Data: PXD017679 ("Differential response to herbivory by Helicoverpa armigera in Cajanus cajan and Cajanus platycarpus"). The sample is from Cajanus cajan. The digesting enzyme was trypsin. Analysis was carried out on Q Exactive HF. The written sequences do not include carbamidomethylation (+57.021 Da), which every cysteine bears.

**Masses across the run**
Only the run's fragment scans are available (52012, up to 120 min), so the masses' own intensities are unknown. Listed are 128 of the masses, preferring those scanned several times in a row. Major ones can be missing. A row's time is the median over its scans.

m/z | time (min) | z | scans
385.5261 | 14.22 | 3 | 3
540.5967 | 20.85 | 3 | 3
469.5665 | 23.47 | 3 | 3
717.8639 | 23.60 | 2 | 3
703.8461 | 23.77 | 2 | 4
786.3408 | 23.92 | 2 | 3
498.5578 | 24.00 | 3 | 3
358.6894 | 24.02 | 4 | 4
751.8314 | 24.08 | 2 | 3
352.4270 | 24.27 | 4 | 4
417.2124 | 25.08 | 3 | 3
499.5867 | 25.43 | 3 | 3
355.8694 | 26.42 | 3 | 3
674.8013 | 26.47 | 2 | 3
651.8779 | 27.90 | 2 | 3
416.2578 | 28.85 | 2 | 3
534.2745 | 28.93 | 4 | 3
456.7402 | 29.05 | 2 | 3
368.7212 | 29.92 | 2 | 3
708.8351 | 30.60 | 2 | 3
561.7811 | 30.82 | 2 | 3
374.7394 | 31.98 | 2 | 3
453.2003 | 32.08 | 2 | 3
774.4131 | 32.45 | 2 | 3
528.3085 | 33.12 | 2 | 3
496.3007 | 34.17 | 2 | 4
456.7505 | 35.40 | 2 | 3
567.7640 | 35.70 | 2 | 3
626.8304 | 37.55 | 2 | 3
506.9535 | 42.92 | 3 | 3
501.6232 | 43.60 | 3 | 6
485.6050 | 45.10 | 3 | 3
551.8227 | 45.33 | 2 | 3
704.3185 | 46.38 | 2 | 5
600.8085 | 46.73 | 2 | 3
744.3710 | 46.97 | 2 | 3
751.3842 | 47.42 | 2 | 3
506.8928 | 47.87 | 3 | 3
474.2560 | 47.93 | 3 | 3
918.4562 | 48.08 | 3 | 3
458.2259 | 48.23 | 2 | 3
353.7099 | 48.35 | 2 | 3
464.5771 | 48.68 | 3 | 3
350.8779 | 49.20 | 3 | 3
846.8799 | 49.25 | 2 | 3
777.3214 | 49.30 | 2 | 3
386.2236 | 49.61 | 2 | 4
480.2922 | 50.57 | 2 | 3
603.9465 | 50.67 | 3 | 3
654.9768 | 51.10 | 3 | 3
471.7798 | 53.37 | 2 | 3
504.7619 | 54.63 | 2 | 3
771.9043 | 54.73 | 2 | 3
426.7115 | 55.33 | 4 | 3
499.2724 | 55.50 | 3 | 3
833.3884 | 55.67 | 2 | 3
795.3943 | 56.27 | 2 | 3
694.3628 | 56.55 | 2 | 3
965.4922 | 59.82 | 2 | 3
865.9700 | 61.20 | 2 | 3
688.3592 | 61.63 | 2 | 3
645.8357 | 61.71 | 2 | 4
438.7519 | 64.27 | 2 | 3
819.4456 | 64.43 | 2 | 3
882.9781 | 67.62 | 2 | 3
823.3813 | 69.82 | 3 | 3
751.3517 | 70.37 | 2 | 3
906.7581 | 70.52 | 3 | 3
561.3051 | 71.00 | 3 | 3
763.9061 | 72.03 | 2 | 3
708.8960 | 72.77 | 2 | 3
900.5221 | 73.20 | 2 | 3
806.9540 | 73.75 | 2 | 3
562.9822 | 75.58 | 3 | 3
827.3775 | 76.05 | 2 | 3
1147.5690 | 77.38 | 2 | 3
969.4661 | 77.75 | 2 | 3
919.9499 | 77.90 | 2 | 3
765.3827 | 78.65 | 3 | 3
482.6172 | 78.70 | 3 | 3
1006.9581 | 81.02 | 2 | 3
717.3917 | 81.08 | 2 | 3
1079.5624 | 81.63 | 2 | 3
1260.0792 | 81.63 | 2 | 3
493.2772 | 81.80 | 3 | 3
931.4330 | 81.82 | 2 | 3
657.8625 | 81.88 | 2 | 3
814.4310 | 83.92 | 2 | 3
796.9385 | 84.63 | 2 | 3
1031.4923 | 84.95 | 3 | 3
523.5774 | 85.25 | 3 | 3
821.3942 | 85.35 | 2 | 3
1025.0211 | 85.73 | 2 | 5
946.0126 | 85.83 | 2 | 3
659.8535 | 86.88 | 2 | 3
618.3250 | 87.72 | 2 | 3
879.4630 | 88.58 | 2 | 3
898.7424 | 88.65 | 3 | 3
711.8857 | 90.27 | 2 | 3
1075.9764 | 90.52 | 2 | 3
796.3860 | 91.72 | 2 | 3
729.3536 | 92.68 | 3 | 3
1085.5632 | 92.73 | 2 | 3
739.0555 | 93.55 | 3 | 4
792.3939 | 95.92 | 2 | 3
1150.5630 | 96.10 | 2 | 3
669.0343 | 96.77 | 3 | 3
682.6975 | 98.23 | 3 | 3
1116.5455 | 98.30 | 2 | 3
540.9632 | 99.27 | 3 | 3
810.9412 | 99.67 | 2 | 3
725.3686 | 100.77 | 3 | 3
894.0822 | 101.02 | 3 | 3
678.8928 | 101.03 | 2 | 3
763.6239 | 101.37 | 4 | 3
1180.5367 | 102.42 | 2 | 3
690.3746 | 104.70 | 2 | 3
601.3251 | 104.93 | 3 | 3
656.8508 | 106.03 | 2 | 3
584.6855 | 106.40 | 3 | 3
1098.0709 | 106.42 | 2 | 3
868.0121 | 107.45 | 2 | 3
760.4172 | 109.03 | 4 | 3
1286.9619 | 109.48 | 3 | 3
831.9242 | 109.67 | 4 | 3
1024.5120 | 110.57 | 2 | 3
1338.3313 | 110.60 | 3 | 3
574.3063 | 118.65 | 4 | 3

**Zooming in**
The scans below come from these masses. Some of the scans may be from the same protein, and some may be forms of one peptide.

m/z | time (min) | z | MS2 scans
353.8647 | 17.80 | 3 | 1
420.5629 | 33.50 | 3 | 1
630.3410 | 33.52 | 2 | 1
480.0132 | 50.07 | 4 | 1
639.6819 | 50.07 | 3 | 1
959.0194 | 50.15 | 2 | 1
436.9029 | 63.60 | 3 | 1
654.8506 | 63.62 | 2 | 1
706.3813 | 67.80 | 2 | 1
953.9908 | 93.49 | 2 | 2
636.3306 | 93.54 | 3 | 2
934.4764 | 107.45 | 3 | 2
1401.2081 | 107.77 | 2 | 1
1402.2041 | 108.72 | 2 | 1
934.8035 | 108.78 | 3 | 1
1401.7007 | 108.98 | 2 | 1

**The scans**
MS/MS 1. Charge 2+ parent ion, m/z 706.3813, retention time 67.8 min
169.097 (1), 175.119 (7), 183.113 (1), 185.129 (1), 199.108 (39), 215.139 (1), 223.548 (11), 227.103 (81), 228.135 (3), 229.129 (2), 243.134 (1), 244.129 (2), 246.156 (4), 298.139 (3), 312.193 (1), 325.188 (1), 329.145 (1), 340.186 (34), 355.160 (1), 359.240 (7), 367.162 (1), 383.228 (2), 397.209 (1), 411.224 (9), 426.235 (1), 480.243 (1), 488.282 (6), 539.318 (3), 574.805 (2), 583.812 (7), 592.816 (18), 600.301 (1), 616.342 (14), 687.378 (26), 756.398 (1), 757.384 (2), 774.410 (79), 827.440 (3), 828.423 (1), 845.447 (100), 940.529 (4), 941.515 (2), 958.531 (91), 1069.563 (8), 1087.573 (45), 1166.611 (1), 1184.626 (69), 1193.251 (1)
Peak labels: 175.119 [y1] | 246.156 [y2] | 359.240 [y3] | 488.282 [y4] | 616.342 [y5] | 687.378 [y6] | 774.410 [y7] | 845.447 [y8] | 958.531 [y9] | 1087.573 [y10] | 1184.626 [y11] | 592.816 [y11 2+] | 228.135 [b3] | 325.188 [b4] | 1166.611 [b12] | 229.129 [y2-NH3] | 756.398 [y7-H2O] | 757.384 [y7-NH3] | 827.440 [y8-H2O] | 828.423 [y8-NH3] | 940.529 [y9-H2O] | 1069.563 [y10-H2O] | 583.812 [y11-H2O 2+] | 185.129 [internal LA] | 199.108 [internal PE-CO] | 215.139 [internal EL-CO] | 227.103 [internal PE] | 243.134 [internal EL] | 329.145 [internal AQE] | 340.186 [internal PEL] | 411.224 [internal PELA]
Putative peptide: AGVPELASAQELAR (prob. 99%)

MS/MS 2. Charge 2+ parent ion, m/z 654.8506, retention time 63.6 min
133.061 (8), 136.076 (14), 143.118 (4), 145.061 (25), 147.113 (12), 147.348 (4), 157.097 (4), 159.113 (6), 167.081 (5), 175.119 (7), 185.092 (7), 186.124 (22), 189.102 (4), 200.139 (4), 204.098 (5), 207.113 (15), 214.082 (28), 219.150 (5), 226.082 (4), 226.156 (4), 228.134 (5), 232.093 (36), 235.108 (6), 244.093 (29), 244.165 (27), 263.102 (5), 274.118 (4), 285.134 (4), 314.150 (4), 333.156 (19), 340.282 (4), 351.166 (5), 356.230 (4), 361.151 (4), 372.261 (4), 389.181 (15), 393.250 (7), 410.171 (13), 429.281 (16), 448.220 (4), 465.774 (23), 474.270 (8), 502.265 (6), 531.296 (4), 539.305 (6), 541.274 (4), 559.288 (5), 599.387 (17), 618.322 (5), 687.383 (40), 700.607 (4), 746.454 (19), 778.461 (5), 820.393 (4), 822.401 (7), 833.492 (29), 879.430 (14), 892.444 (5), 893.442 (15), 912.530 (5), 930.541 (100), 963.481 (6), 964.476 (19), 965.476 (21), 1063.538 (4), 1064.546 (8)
Peak labels: 147.113 [y1] | 244.165 [y2] | 372.261 [y3] | 429.281 [y4] | 599.387 [y6] | 746.454 [y7] | 833.492 [y8] | 930.541 [y9] | 465.774 [y9 2+] | 539.305 [y10 2+] | 145.061 [b2] | 232.093 [b3] | 226.156 [y2-H2O] | 912.530 [y9-H2O] | 214.082 [b3-H2O] | 361.151 [b4-H2O] | 204.098 [a3] | 157.097 [internal PS-CO] | 167.081 [internal PS-H2O] | 185.092 [internal PS] | 186.124 [internal GK] | 207.113 [internal SF-CO] | 228.134 [internal GLG] | 235.108 [internal SF] | 356.230 [internal GLGK] | 389.181 [internal GSFP] | 502.265 [internal PSFGL] | 559.288 [internal PSFGLG]
Putative peptide: SGSFPSFGLGKPK (prob. 99%)

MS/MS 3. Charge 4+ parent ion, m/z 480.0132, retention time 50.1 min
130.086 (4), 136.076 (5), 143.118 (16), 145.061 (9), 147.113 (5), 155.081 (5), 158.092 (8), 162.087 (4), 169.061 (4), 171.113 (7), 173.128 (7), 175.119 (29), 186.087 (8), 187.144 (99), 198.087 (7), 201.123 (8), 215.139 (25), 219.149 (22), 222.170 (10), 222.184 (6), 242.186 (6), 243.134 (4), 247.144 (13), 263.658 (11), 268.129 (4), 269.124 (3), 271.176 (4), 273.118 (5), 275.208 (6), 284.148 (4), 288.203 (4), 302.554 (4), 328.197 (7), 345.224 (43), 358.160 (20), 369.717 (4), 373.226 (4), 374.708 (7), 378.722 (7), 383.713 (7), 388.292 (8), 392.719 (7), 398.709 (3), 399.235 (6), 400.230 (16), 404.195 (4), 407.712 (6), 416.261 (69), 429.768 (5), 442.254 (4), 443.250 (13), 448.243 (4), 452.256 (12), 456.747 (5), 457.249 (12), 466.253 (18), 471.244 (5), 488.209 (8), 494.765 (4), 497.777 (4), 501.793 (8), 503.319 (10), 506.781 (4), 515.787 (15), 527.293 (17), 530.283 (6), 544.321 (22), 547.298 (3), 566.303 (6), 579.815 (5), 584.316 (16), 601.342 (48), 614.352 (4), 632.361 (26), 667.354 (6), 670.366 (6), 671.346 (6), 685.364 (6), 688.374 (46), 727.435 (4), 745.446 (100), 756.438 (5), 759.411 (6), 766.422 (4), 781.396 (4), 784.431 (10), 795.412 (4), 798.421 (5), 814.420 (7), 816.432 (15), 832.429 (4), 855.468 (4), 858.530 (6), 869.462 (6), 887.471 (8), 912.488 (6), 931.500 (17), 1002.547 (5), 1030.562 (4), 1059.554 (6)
Peak labels: 175.119 [y1] | 288.203 [y2] | 345.224 [y3] | 416.261 [y4] | 544.321 [y5] | 601.342 [y6] | 688.374 [y7] | 759.411 [y8] | 816.432 [y9] | 887.471 [y10] | 400.230 [b3] | 584.316 [b5] | 685.364 [b6] | 784.431 [b7] | 392.719 [b7 2+] | 931.500 [b8] | 466.253 [b8 2+] | 1030.562 [b9] | 515.787 [b9 2+] | 579.815 [b11 2+] | 158.092 [y1-NH3] | 271.176 [y2-NH3] | 328.197 [y3-NH3] | 399.235 [y4-NH3] | 527.293 [y5-NH3] | 670.366 [y7-H2O] | 671.346 [y7-NH3] | 798.421 [y9-H2O] | 869.462 [y10-H2O] | 566.303 [b5-H2O] | 284.148 [b5-NH3 2+] | 766.422 [b7-H2O] | 383.713 [b7-H2O 2+] | 457.249 [b8-H2O 2+] | 506.781 [b9-H2O 2+] | 756.438 [a7] | 143.118 [internal VA-CO] | 145.061 [internal SG] | 171.113 [internal VA] | 173.128 [internal TV-CO] | 186.087 [internal GQ] | 201.123 [internal TV] | 219.149 [internal VF-CO] | 247.144 [internal VF] | 273.118 [internal SGQ]
Putative peptide: RKDPSTVFVAGASGQAGIR (prob. 99%)

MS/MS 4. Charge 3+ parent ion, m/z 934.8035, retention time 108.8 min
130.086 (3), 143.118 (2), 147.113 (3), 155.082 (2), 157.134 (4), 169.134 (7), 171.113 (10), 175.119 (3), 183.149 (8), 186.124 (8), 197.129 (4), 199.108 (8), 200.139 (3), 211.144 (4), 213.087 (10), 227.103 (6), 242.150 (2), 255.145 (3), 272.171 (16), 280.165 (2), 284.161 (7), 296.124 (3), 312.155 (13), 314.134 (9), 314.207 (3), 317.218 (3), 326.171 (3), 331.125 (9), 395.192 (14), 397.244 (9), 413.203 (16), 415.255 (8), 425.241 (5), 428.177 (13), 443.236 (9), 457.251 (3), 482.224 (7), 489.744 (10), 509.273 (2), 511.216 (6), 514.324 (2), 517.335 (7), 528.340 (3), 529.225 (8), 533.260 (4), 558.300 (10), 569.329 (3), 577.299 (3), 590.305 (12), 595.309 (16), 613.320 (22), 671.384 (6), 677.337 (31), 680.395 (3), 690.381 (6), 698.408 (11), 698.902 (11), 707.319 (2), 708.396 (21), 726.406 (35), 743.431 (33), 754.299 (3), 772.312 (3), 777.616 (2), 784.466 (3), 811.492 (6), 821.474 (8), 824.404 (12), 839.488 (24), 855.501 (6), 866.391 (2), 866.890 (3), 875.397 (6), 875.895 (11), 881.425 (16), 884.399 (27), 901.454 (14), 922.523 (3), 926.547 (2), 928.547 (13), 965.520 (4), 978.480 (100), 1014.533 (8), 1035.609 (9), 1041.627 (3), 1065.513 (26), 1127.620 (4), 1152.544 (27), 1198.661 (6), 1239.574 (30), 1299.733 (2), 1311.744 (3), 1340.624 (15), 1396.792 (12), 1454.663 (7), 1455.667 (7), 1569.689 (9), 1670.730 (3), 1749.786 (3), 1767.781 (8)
Peak labels: 175.119 [y1] | 272.171 [y2] | 443.236 [y4] | 590.305 [y5] | 677.337 [y6] | 824.404 [y7] | 881.425 [y8] | 978.480 [y9] | 489.744 [y9 2+] | 1065.513 [y10] | 533.260 [y10 2+] | 1152.544 [y11] | 1239.574 [y12] | 1340.624 [y13] | 1454.663 [y14] | 1569.689 [y15] | 1670.730 [y16] | 1767.781 [y17] | 884.399 [y17 2+] | 211.144 [b2] | 326.171 [b3] | 425.241 [b4] | 613.320 [b6] | 726.406 [b7] | 839.488 [b8] | 1035.609 [b10] | 255.145 [y2-NH3] | 1749.786 [y17-H2O] | 875.397 [y17-H2O 2+] | 875.895 [y17-NH3 2+] | 595.309 [b6-H2O] | 708.396 [b7-H2O] | 821.474 [b8-H2O] | 183.149 [a2] | 397.244 [a4] | 698.408 [a7] | 811.492 [a8] | 155.082 [internal PG] | 169.134 [internal PV-CO] | 171.113 [internal PT-CO] | 197.129 [internal PV] | 199.108 [internal PT] | 213.087 [internal PD] | 296.124 [internal PTN[Deamidated]-H2O] | 312.155 [internal PDV] | 314.134 [internal PTN[Deamidated]] | 314.207 [internal SLI] | 331.125 [internal TN[Deamidated]N] | 413.203 [internal PDVT] | 415.255 [internal TSLI] | 428.177 [internal PTN[Deamidated]N] | 529.225 [internal PTN[Deamidated]NT] | 1455.667 [y14 M+1]
Putative peptide: LPDVTSLIPVPTN[Deamidated]NTSSSPGFSFGNPR (prob. 65%) / LPDVTSLIPVPTNN[Deamidated]TSSSPGFSFGNPR (prob. 35%)

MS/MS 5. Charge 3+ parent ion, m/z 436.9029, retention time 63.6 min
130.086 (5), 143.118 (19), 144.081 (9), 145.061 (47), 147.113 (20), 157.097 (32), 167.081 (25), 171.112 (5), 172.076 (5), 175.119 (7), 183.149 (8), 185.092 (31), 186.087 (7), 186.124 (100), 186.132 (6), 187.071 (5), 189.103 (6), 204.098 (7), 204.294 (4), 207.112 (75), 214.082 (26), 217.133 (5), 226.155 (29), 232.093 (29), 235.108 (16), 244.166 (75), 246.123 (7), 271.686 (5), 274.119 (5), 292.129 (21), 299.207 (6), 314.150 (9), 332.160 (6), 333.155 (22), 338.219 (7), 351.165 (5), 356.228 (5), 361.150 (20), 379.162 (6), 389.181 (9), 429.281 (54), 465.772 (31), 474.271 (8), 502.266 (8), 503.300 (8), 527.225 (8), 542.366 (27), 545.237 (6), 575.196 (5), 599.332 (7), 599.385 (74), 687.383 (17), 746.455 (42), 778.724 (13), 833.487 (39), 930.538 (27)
The same neutral mass as scan 2, in a different charge state and at about the same time. The peaks in common include that scan's y1, y2, y4, y6, y7, y8, y9 and y9 2+.
Peak labels: 147.113 [y1] | 244.166 [y2] | 429.281 [y4] | 542.366 [y5] | 271.686 [y5 2+] | 599.385 [y6] | 746.455 [y7] | 833.487 [y8] | 930.538 [y9] | 465.772 [y9 2+] | 145.061 [b2] | 232.093 [b3] | 379.162 [b4] | 130.086 [y1-NH3] | 226.155 [y2-H2O] | 214.082 [b3-H2O] | 361.150 [b4-H2O] | 545.237 [b6-H2O] | 204.098 [a3] | 351.165 [a4] | 143.118 [internal GL-CO] | 157.097 [internal PS-CO] | 167.081 [internal PS-H2O] | 171.112 [internal GL] | 185.092 [internal PS] | 186.124 [internal GK] | 207.112 [internal SF-CO] | 235.108 [internal SF] | 274.119 [internal GSF-H2O] | 292.129 [internal GSF] | 299.207 [internal LGK] | 314.150 [internal SFP-H2O] | 332.160 [internal SFP] | 356.228 [internal GLGK] | 389.181 [internal GSFP] | 502.266 [internal PSFGL]
Putative peptide: SGSFPSFGLGKPK (prob. 99%)

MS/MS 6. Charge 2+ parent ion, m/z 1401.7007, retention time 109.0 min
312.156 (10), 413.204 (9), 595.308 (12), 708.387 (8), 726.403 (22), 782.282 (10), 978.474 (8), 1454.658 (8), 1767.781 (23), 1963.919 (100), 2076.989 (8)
Peak labels: 978.474 [y9] | 1454.658 [y14] | 1767.781 [y17] | 1963.919 [y19] | 2076.989 [y20] | 726.403 [b7] | 595.308 [b6-H2O] | 708.387 [b7-H2O] | 312.156 [internal PDV] | 413.204 [internal PDVT]
Putative peptide: LPDVTSLIPVPTN[Deamidated]NTSSSPGFSFGNPR (prob. 55%)

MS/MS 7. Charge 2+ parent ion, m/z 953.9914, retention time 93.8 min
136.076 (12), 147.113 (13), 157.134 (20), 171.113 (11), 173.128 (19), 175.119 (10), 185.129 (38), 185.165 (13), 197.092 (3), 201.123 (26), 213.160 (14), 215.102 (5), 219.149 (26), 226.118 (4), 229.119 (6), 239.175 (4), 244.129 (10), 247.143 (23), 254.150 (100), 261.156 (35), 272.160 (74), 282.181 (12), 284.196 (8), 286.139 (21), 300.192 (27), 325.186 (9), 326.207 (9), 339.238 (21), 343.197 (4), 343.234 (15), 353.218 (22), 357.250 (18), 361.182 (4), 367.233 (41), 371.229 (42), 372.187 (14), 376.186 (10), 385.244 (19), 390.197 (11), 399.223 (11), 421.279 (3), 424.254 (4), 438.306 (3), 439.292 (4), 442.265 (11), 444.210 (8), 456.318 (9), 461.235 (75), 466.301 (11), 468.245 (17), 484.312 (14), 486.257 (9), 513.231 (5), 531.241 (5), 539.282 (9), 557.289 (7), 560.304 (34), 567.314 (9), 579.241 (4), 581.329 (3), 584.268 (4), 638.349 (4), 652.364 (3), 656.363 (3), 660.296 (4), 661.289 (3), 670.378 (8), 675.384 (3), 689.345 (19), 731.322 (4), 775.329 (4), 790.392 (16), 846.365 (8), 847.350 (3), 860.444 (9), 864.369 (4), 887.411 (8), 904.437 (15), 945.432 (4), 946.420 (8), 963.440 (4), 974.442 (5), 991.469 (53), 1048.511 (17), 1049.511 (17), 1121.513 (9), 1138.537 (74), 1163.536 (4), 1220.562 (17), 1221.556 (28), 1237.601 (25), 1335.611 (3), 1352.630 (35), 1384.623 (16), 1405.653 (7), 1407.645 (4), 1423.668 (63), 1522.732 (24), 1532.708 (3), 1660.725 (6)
Peak labels: 147.113 [y1] | 261.156 [y2] | 390.197 [y3] | 461.235 [y4] | 560.304 [y5] | 689.345 [y6] | 790.392 [y7] | 904.437 [y8] | 991.469 [y9] | 1138.537 [y10] | 1237.601 [y11] | 1352.630 [y12] | 1423.668 [y13] | 1522.732 [y14] | 185.129 [b2] | 272.160 [b3] | 385.244 [b4] | 484.312 [b5] | 670.378 [b7] | 244.129 [y2-NH3] | 372.187 [y3-H2O] | 444.210 [y4-NH3] | 887.411 [y8-NH3] | 974.442 [y9-NH3] | 1121.513 [y10-NH3] | 1335.611 [y12-NH3] | 1405.653 [y13-H2O] | 254.150 [b3-H2O] | 367.233 [b4-H2O] | 466.301 [b5-H2O] | 652.364 [b7-H2O] | 157.134 [a2] | 357.250 [a4] | 456.318 [a5] | 171.113 [internal VA] | 173.128 [internal SL-CO] | 185.165 [internal LV-CO] | 201.123 [internal SL] | 213.160 [internal LV] | 215.102 [internal DV] | 229.119 [internal EV] | 282.181 [internal SLV-H2O] | 284.196 [internal LVA] | 286.139 [internal VAD] | 300.192 [internal SLV] | 371.229 [internal ASLV] | 399.223 [internal LVAD]
Putative peptide: IASLVADVFSNTEVAENK (prob. 99%)
Probably co-isolated: FVEFYGDGMGELSLADR (2+, m/z 953.44): 175.119 [y1] | 247.143 [b2] | 361.182 [y3] | 376.186 [b3] | 860.444 [y8] | 1048.511 [y10] | 1163.536 [y11] | 1220.562 [y12]

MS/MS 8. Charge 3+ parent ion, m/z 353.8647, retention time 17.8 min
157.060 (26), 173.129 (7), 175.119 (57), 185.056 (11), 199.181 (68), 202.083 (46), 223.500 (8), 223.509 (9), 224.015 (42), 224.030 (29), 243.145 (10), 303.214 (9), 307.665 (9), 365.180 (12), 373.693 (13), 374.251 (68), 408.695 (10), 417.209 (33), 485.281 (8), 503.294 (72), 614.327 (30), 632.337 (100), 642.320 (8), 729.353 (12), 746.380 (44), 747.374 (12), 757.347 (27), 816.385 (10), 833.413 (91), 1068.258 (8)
Peak labels: 175.119 [y1] | 303.214 [y2] | 374.251 [y3] | 503.294 [y4] | 632.337 [y5] | 746.380 [y6] | 373.693 [y6 2+] | 833.413 [y7] | 417.209 [y7 2+] | 485.281 [y4-H2O] | 614.327 [y5-H2O] | 307.665 [y5-H2O 2+] | 729.353 [y6-NH3] | 365.180 [y6-NH3 2+] | 816.385 [y7-NH3] | 408.695 [y7-NH3 2+] | 199.181 [a2] | 202.083 [internal SN]
Putative peptide: IISNEQ[Deamidated]AKR (prob. 99%)

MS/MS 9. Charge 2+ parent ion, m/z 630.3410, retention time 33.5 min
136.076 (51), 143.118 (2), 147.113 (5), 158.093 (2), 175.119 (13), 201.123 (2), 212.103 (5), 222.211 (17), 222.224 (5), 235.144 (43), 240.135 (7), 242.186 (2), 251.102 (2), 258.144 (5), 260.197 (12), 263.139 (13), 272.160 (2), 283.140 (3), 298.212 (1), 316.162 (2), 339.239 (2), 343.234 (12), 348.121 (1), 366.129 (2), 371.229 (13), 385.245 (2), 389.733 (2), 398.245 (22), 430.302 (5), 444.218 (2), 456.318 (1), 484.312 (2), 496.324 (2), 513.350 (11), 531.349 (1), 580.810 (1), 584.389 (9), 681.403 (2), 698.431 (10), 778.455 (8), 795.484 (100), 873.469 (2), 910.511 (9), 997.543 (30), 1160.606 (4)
Peak labels: 175.119 [y1] | 513.350 [y4] | 584.389 [y5] | 698.431 [y6] | 795.484 [y7] | 398.245 [y7 2+] | 910.511 [y8] | 997.543 [y9] | 1160.606 [y10] | 580.810 [y10 2+] | 263.139 [b2] | 158.093 [y1-NH3] | 496.324 [y4-NH3] | 681.403 [y6-NH3] | 778.455 [y7-NH3] | 389.733 [y7-NH3 2+] | 235.144 [a2] | 212.103 [internal PN] | 242.186 [internal LK] | 251.102 [internal YS] | 283.140 [internal PNA] | 339.239 [internal PLK] | 348.121 [internal YSD-H2O] | 366.129 [internal YSD] | 136.076 [immonium Y]
Putative peptide: VYSDPNAPLKR (prob. 99%)

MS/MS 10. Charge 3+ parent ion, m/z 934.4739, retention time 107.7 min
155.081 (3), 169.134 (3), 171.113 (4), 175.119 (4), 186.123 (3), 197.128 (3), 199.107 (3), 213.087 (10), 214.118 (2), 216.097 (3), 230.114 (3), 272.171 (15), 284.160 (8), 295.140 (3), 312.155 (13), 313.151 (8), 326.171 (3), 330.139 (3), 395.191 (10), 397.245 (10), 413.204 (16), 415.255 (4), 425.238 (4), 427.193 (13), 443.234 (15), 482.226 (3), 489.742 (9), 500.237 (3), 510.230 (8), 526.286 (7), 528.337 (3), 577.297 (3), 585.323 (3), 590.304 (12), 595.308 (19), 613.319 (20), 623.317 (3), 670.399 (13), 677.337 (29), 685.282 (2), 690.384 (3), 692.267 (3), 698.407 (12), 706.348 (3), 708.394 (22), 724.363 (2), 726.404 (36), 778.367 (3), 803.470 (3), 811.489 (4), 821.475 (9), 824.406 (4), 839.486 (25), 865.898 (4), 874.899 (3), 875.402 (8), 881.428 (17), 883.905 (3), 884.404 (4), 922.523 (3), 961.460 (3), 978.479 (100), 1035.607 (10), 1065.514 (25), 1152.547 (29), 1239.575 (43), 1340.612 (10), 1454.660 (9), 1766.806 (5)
Peak labels: 175.119 [y1] | 272.171 [y2] | 443.234 [y4] | 590.304 [y5] | 677.337 [y6] | 824.406 [y7] | 881.428 [y8] | 978.479 [y9] | 489.742 [y9 2+] | 1065.514 [y10] | 1152.547 [y11] | 1239.575 [y12] | 1340.612 [y13] | 1454.660 [y14] | 1766.806 [y17] | 883.905 [y17 2+] | 326.171 [b3] | 425.238 [b4] | 526.286 [b5] | 613.319 [b6] | 726.404 [b7] | 839.486 [b8] | 1035.607 [b10] | 961.460 [y9-NH3] | 874.899 [y17-H2O 2+] | 875.402 [y17-NH3 2+] | 595.308 [b6-H2O] | 708.394 [b7-H2O] | 821.475 [b8-H2O] | 397.245 [a4] | 585.323 [a6] | 698.407 [a7] | 811.489 [a8] | 155.081 [internal PG] | 169.134 [internal PV-CO] | 171.113 [internal PT-CO] | 197.128 [internal PV] | 199.107 [internal PT] | 213.087 [internal PD] | 216.097 [internal TN] | 295.140 [internal PTN-H2O] | 312.155 [internal PDV] | 313.151 [internal PTN] | 330.139 [internal TNN] | 413.204 [internal PDVT] | 415.255 [internal TSLI] | 427.193 [internal PTNN] | 500.237 [internal PDVTS] | 623.317 [internal PVPTNN] | 884.404 [y17 2+ M+1]
Putative peptide: LPDVTSLIPVPTNNTSSSPGFSFGNPR (prob. 99%)

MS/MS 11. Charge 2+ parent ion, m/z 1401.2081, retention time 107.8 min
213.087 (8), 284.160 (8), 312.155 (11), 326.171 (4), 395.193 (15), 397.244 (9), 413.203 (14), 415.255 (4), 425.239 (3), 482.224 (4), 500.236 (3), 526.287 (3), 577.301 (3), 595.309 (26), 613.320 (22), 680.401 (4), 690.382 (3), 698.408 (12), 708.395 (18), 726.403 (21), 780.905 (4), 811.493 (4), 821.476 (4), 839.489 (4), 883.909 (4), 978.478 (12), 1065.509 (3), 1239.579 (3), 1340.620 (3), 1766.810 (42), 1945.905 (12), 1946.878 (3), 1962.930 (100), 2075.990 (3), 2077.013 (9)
Same neutral mass as scan 10, at another charge and at about the same time. Shared peaks include scan 10's b7, b8, y9, y10, y12, y13, y17 and y17 2+.
Peak labels: 978.478 [y9] | 1065.509 [y10] | 1239.579 [y12] | 1340.620 [y13] | 1766.810 [y17] | 883.909 [y17 2+] | 1962.930 [y19] | 326.171 [b3] | 425.239 [b4] | 526.287 [b5] | 613.320 [b6] | 726.403 [b7] | 839.489 [b8] | 1945.905 [y19-NH3] | 595.309 [b6-H2O] | 708.395 [b7-H2O] | 821.476 [b8-H2O] | 397.244 [a4] | 698.408 [a7] | 811.493 [a8] | 213.087 [internal PD] | 312.155 [internal PDV] | 413.203 [internal PDVT] | 415.255 [internal TSLI] | 500.236 [internal PDVTS]
Putative peptide: LPDVTSLIPVPTNNTSSSPGFSFGNPR (prob. 90%)

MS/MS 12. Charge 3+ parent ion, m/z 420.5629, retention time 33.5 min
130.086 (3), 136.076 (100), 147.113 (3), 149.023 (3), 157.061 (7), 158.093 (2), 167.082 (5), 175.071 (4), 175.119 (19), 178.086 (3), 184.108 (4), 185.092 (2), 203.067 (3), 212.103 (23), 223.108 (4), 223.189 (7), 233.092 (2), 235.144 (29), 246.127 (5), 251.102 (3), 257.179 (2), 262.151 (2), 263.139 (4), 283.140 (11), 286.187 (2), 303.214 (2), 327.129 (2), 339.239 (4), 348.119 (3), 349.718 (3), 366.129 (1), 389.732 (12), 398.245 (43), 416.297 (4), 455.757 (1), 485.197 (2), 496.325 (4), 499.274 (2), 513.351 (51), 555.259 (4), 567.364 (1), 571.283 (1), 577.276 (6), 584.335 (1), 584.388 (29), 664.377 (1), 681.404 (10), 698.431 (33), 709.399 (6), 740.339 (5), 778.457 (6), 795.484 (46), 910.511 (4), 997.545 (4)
Same neutral mass as scan 9, at another charge and at about the same time. Recurring here: that scan's y1, y4, y5, y6, y7, y7 2+, y8 and y9.
Peak labels: 175.119 [y1] | 303.214 [y2] | 416.297 [y3] | 513.351 [y4] | 257.179 [y4 2+] | 584.388 [y5] | 698.431 [y6] | 349.718 [y6 2+] | 795.484 [y7] | 398.245 [y7 2+] | 910.511 [y8] | 455.757 [y8 2+] | 997.545 [y9] | 499.274 [y9 2+] | 263.139 [b2] | 158.093 [y1-NH3] | 286.187 [y2-NH3] | 496.325 [y4-NH3] | 567.364 [y5-NH3] | 681.404 [y6-NH3] | 778.457 [y7-NH3] | 389.732 [y7-NH3 2+] | 235.144 [a2] | 175.071 [internal SD-CO] | 184.108 [internal PN-CO] | 203.067 [internal SD] | 212.103 [internal PN] | 223.108 [internal YS-CO] | 233.092 [internal YS-H2O] | 251.102 [internal YS] | 283.140 [internal PNA] | 327.129 [internal DPN] | 339.239 [internal PLK] | 348.119 [internal YSD-H2O] | 366.129 [internal YSD] | 136.076 [immonium Y]
Putative peptide: VYSDPNAPLKR (prob. 99%)

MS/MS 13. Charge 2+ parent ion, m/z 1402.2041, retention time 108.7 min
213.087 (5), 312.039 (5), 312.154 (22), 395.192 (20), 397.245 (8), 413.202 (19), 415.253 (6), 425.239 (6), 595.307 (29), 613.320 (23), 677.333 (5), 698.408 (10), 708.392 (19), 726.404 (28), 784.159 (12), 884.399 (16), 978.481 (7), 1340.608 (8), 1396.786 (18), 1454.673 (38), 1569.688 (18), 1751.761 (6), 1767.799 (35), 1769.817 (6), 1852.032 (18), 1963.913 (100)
Peak labels: 677.333 [y6] | 978.481 [y9] | 1340.608 [y13] | 1454.673 [y14] | 1569.688 [y15] | 1767.799 [y17] | 884.399 [y17 2+] | 1963.913 [y19] | 425.239 [b4] | 613.320 [b6] | 726.404 [b7] | 595.307 [b6-H2O] | 708.392 [b7-H2O] | 397.245 [a4] | 698.408 [a7] | 213.087 [internal PD] | 312.154 [internal PDV] | 413.202 [internal PDVT] | 415.253 [internal TSLI]
Putative peptide: LPDVTSLIPVPTN[Deamidated]NTSSSPGFSFGNPR as its M+1 isotope (prob. 85%) / LPDVTSLIPVPTNN[Deamidated]TSSSPGFSFGNPR as its M+1 isotope (prob. 5%)

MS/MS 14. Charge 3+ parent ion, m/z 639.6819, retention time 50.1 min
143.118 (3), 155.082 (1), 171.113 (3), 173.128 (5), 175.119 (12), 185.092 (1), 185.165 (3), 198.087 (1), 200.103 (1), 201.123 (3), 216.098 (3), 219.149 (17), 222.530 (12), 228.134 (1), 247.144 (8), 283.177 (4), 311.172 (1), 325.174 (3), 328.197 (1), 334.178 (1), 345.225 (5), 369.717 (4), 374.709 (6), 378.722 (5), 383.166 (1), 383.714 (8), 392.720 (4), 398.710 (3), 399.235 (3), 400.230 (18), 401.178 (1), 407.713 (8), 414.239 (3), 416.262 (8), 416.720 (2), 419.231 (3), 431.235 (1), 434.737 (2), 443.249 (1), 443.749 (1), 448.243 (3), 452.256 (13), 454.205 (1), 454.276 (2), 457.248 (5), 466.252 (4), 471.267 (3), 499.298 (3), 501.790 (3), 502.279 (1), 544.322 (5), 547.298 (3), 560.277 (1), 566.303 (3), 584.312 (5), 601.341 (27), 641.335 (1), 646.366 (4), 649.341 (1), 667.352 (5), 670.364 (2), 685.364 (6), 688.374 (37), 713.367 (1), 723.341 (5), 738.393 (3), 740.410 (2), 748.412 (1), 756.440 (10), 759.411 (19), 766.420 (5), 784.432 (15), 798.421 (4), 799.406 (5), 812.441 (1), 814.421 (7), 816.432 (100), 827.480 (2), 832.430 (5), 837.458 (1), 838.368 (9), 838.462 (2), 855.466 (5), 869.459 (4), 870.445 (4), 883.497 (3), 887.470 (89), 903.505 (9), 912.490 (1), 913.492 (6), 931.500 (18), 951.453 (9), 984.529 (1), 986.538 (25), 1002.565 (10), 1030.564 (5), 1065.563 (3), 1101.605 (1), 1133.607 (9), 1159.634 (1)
Same neutral mass as scan 3, in a different charge state and at about the same time. Recurring here: that scan's y3, y4, y5, y6, y7, y8, y9 and y10.
Peak labels: 175.119 [y1] | 345.225 [y3] | 416.262 [y4] | 544.322 [y5] | 601.341 [y6] | 688.374 [y7] | 759.411 [y8] | 816.432 [y9] | 887.470 [y10] | 986.538 [y11] | 1133.607 [y12] | 400.230 [b3] | 584.312 [b5] | 685.364 [b6] | 784.432 [b7] | 392.720 [b7 2+] | 931.500 [b8] | 466.252 [b8 2+] | 1030.564 [b9] | 1101.605 [b10] | 328.197 [y3-NH3] | 399.235 [y4-NH3] | 670.364 [y7-H2O] | 798.421 [y9-H2O] | 799.406 [y9-NH3] | 869.459 [y10-H2O] | 870.445 [y10-NH3] | 566.303 [b5-H2O] | 334.178 [b6-H2O 2+] | 766.420 [b7-H2O] | 383.714 [b7-H2O 2+] | 913.492 [b8-H2O] | 457.248 [b8-H2O 2+] | 756.440 [a7] | 903.505 [a8] | 143.118 [internal VA-CO] | 171.113 [internal VA] | 173.128 [internal TV-CO] | 185.092 [internal PS] | 198.087 [internal GAS-H2O] | 200.103 [internal QA] | 201.123 [internal TV] | 216.098 [internal GAS] | 219.149 [internal VF-CO] | 228.134 [internal VAG] | 247.144 [internal VF]
Putative peptide: RKDPSTVFVAGASGQAGIR (prob. 99%)

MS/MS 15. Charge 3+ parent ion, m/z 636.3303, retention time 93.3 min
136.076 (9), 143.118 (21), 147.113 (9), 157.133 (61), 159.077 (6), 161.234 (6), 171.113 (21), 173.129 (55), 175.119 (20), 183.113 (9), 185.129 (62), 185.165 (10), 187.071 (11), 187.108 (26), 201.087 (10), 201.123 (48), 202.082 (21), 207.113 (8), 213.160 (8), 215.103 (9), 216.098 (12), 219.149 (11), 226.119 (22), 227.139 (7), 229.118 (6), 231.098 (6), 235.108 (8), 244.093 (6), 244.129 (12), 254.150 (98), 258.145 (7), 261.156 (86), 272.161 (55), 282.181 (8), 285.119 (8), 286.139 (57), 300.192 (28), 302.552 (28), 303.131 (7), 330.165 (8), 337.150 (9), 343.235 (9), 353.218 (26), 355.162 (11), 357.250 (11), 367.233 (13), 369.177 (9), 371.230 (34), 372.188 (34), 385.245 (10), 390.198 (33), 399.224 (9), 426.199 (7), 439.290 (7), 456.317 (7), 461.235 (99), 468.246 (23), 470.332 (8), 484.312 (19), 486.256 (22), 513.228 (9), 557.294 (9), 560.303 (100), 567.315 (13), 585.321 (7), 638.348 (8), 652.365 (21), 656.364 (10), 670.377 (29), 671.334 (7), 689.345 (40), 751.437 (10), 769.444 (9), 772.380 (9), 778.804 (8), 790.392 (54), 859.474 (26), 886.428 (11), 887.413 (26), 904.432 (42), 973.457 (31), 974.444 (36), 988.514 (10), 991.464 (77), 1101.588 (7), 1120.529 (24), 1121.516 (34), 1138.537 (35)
The same neutral mass as scan 7, in a different charge state and at about the same time. The peaks in common include scan 7's y3, y4, y5, y6, y7, y8, y9 and y10.
Peak labels: 147.113 [y1] | 261.156 [y2] | 390.198 [y3] | 461.235 [y4] | 560.303 [y5] | 689.345 [y6] | 790.392 [y7] | 904.432 [y8] | 991.464 [y9] | 1138.537 [y10] | 185.129 [b2] | 272.161 [b3] | 385.245 [b4] | 484.312 [b5] | 670.377 [b7] | 769.444 [b8] | 244.129 [y2-NH3] | 372.188 [y3-H2O] | 671.334 [y6-H2O] | 772.380 [y7-H2O] | 886.428 [y8-H2O] | 887.413 [y8-NH3] | 973.457 [y9-H2O] | 974.444 [y9-NH3] | 1120.529 [y10-H2O] | 1121.516 [y10-NH3] | 254.150 [b3-H2O] | 367.233 [b4-H2O] | 652.365 [b7-H2O] | 751.437 [b8-H2O] | 157.133 [a2] | 357.250 [a4] | 456.317 [a5] | 143.118 [internal VA-CO] | 159.077 [internal AS] | 171.113 [internal VA] | 173.129 [internal SL-CO] | 183.113 [internal SL-H2O] | 185.165 [internal LV-CO] | 187.071 [internal AD] | 187.108 [internal DV-CO] | 201.087 [internal AE] | 201.123 [internal SL] | 202.082 [internal SN] | 207.113 [internal FS-CO] | 213.160 [internal LV] | 215.103 [internal DV] | 216.098 [internal NT] | 229.118 [internal EV] | 231.098 [internal TE] | 235.108 [internal FS] | 244.093 [internal EN] | 282.181 [internal SLV-H2O] | 285.119 [internal SNT-H2O] | 286.139 [internal VAD] | 300.192 [internal SLV] | 303.131 [internal SNT] | 330.165 [internal TEV] | 371.230 [internal ASLV] | 399.224 [internal LVAD]
Putative peptide: IASLVADVFSNTEVAENK (prob. 99%)

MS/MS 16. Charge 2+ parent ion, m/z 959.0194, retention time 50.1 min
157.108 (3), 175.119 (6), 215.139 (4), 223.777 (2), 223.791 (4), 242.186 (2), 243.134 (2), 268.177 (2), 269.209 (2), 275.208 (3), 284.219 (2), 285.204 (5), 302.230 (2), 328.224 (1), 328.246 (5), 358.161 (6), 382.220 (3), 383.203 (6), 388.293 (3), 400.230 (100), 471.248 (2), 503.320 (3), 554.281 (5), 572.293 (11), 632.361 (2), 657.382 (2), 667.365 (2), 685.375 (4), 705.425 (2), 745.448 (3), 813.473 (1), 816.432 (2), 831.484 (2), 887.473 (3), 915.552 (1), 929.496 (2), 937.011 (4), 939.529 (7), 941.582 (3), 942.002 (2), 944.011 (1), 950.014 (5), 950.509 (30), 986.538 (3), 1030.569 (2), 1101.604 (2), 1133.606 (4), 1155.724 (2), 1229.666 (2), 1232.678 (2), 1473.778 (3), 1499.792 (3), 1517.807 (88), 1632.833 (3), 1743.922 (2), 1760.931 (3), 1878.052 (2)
The same neutral mass as scan 14, at another charge and at about the same time. Recurring here: that scan's b3, b9, b10, y1, y9, y10, y11 and y12.
Peak labels: 175.119 [y1] | 816.432 [y9] | 887.473 [y10] | 986.538 [y11] | 1133.606 [y12] | 1232.678 [y13] | 667.365 [y14 2+] | 1517.807 [y16] | 1632.833 [y17] | 1760.931 [y18] | 285.204 [b2] | 400.230 [b3] | 1030.569 [b9] | 1101.604 [b10] | 1229.666 [b12] | 157.108 [y1-H2O] | 1499.792 [y16-H2O] | 268.177 [b2-NH3] | 382.220 [b3-H2O] | 383.203 [b3-NH3] | 950.014 [precursor-H2O 2+] | 950.509 [precursor-NH3 2+]
Putative peptide: RKDPSTVFVAGASGQAGIR (prob. 99%)

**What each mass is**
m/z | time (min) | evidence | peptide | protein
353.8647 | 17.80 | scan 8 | IISNEQ[Deamidated]AKR | NAD(P)-binding domain-containing protein (A0A151RRZ0)
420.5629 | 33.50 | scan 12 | VYSDPNAPLKR | NAD(P)-binding domain-containing protein (A0A151RRZ0)
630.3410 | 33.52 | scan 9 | VYSDPNAPLKR | NAD(P)-binding domain-containing protein (A0A151RRZ0)
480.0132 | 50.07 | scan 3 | RKDPSTVFVAGASGQAGIR | NAD(P)-binding domain-containing protein (A0A151RRZ0)
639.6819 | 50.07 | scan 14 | RKDPSTVFVAGASGQAGIR | NAD(P)-binding domain-containing protein (A0A151RRZ0)
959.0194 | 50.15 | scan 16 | RKDPSTVFVAGASGQAGIR | NAD(P)-binding domain-containing protein (A0A151RRZ0)
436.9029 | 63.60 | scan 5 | SGSFPSFGLGKPK | NAD(P)-binding domain-containing protein (A0A151RRZ0)
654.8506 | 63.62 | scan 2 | SGSFPSFGLGKPK | NAD(P)-binding domain-containing protein (A0A151RRZ0)
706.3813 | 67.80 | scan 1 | AGVPELASAQELAR | NAD(P)-binding domain-containing protein (A0A151RRZ0)
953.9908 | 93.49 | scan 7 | IASLVADVFSNTEVAENK | NAD(P)-binding domain-containing protein (A0A151RRZ0)
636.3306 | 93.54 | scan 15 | IASLVADVFSNTEVAENK | NAD(P)-binding domain-containing protein (A0A151RRZ0)
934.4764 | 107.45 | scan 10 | LPDVTSLIPVPTNNTSSSPGFSFGNPR | NAD(P)-binding domain-containing protein (A0A151RRZ0)
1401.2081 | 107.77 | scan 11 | LPDVTSLIPVPTNNTSSSPGFSFGNPR | NAD(P)-binding domain-containing protein (A0A151RRZ0)
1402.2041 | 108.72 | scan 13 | LPDVTSLIPVPTN[Deamidated]NTSSSPGFSFGNPR as its M+1 isotope | NAD(P)-binding domain-containing protein (A0A151RRZ0)
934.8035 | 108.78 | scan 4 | LPDVTSLIPVPTN[Deamidated]NTSSSPGFSFGNPR (site uncertain) | NAD(P)-binding domain-containing protein (A0A151RRZ0)
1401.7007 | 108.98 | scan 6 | LPDVTSLIPVPTN[Deamidated]NTSSSPGFSFGNPR (uncertain) | NAD(P)-binding domain-containing protein (A0A151RRZ0), if the peptide is right

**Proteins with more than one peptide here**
- Scans 1, 2, 3, 4, 5, 7, 8, 9, 10, 11, 12, 13, 14, 15 and 16: 7 peptides of NAD(P)-binding domain-containing protein (KK1_033192, A0A151RRZ0). These scans cover residues 34-46, 70-115, 129-142, 149-157, 279-296 and 300-310 of its 493 residues. Scan 6 may belong here too.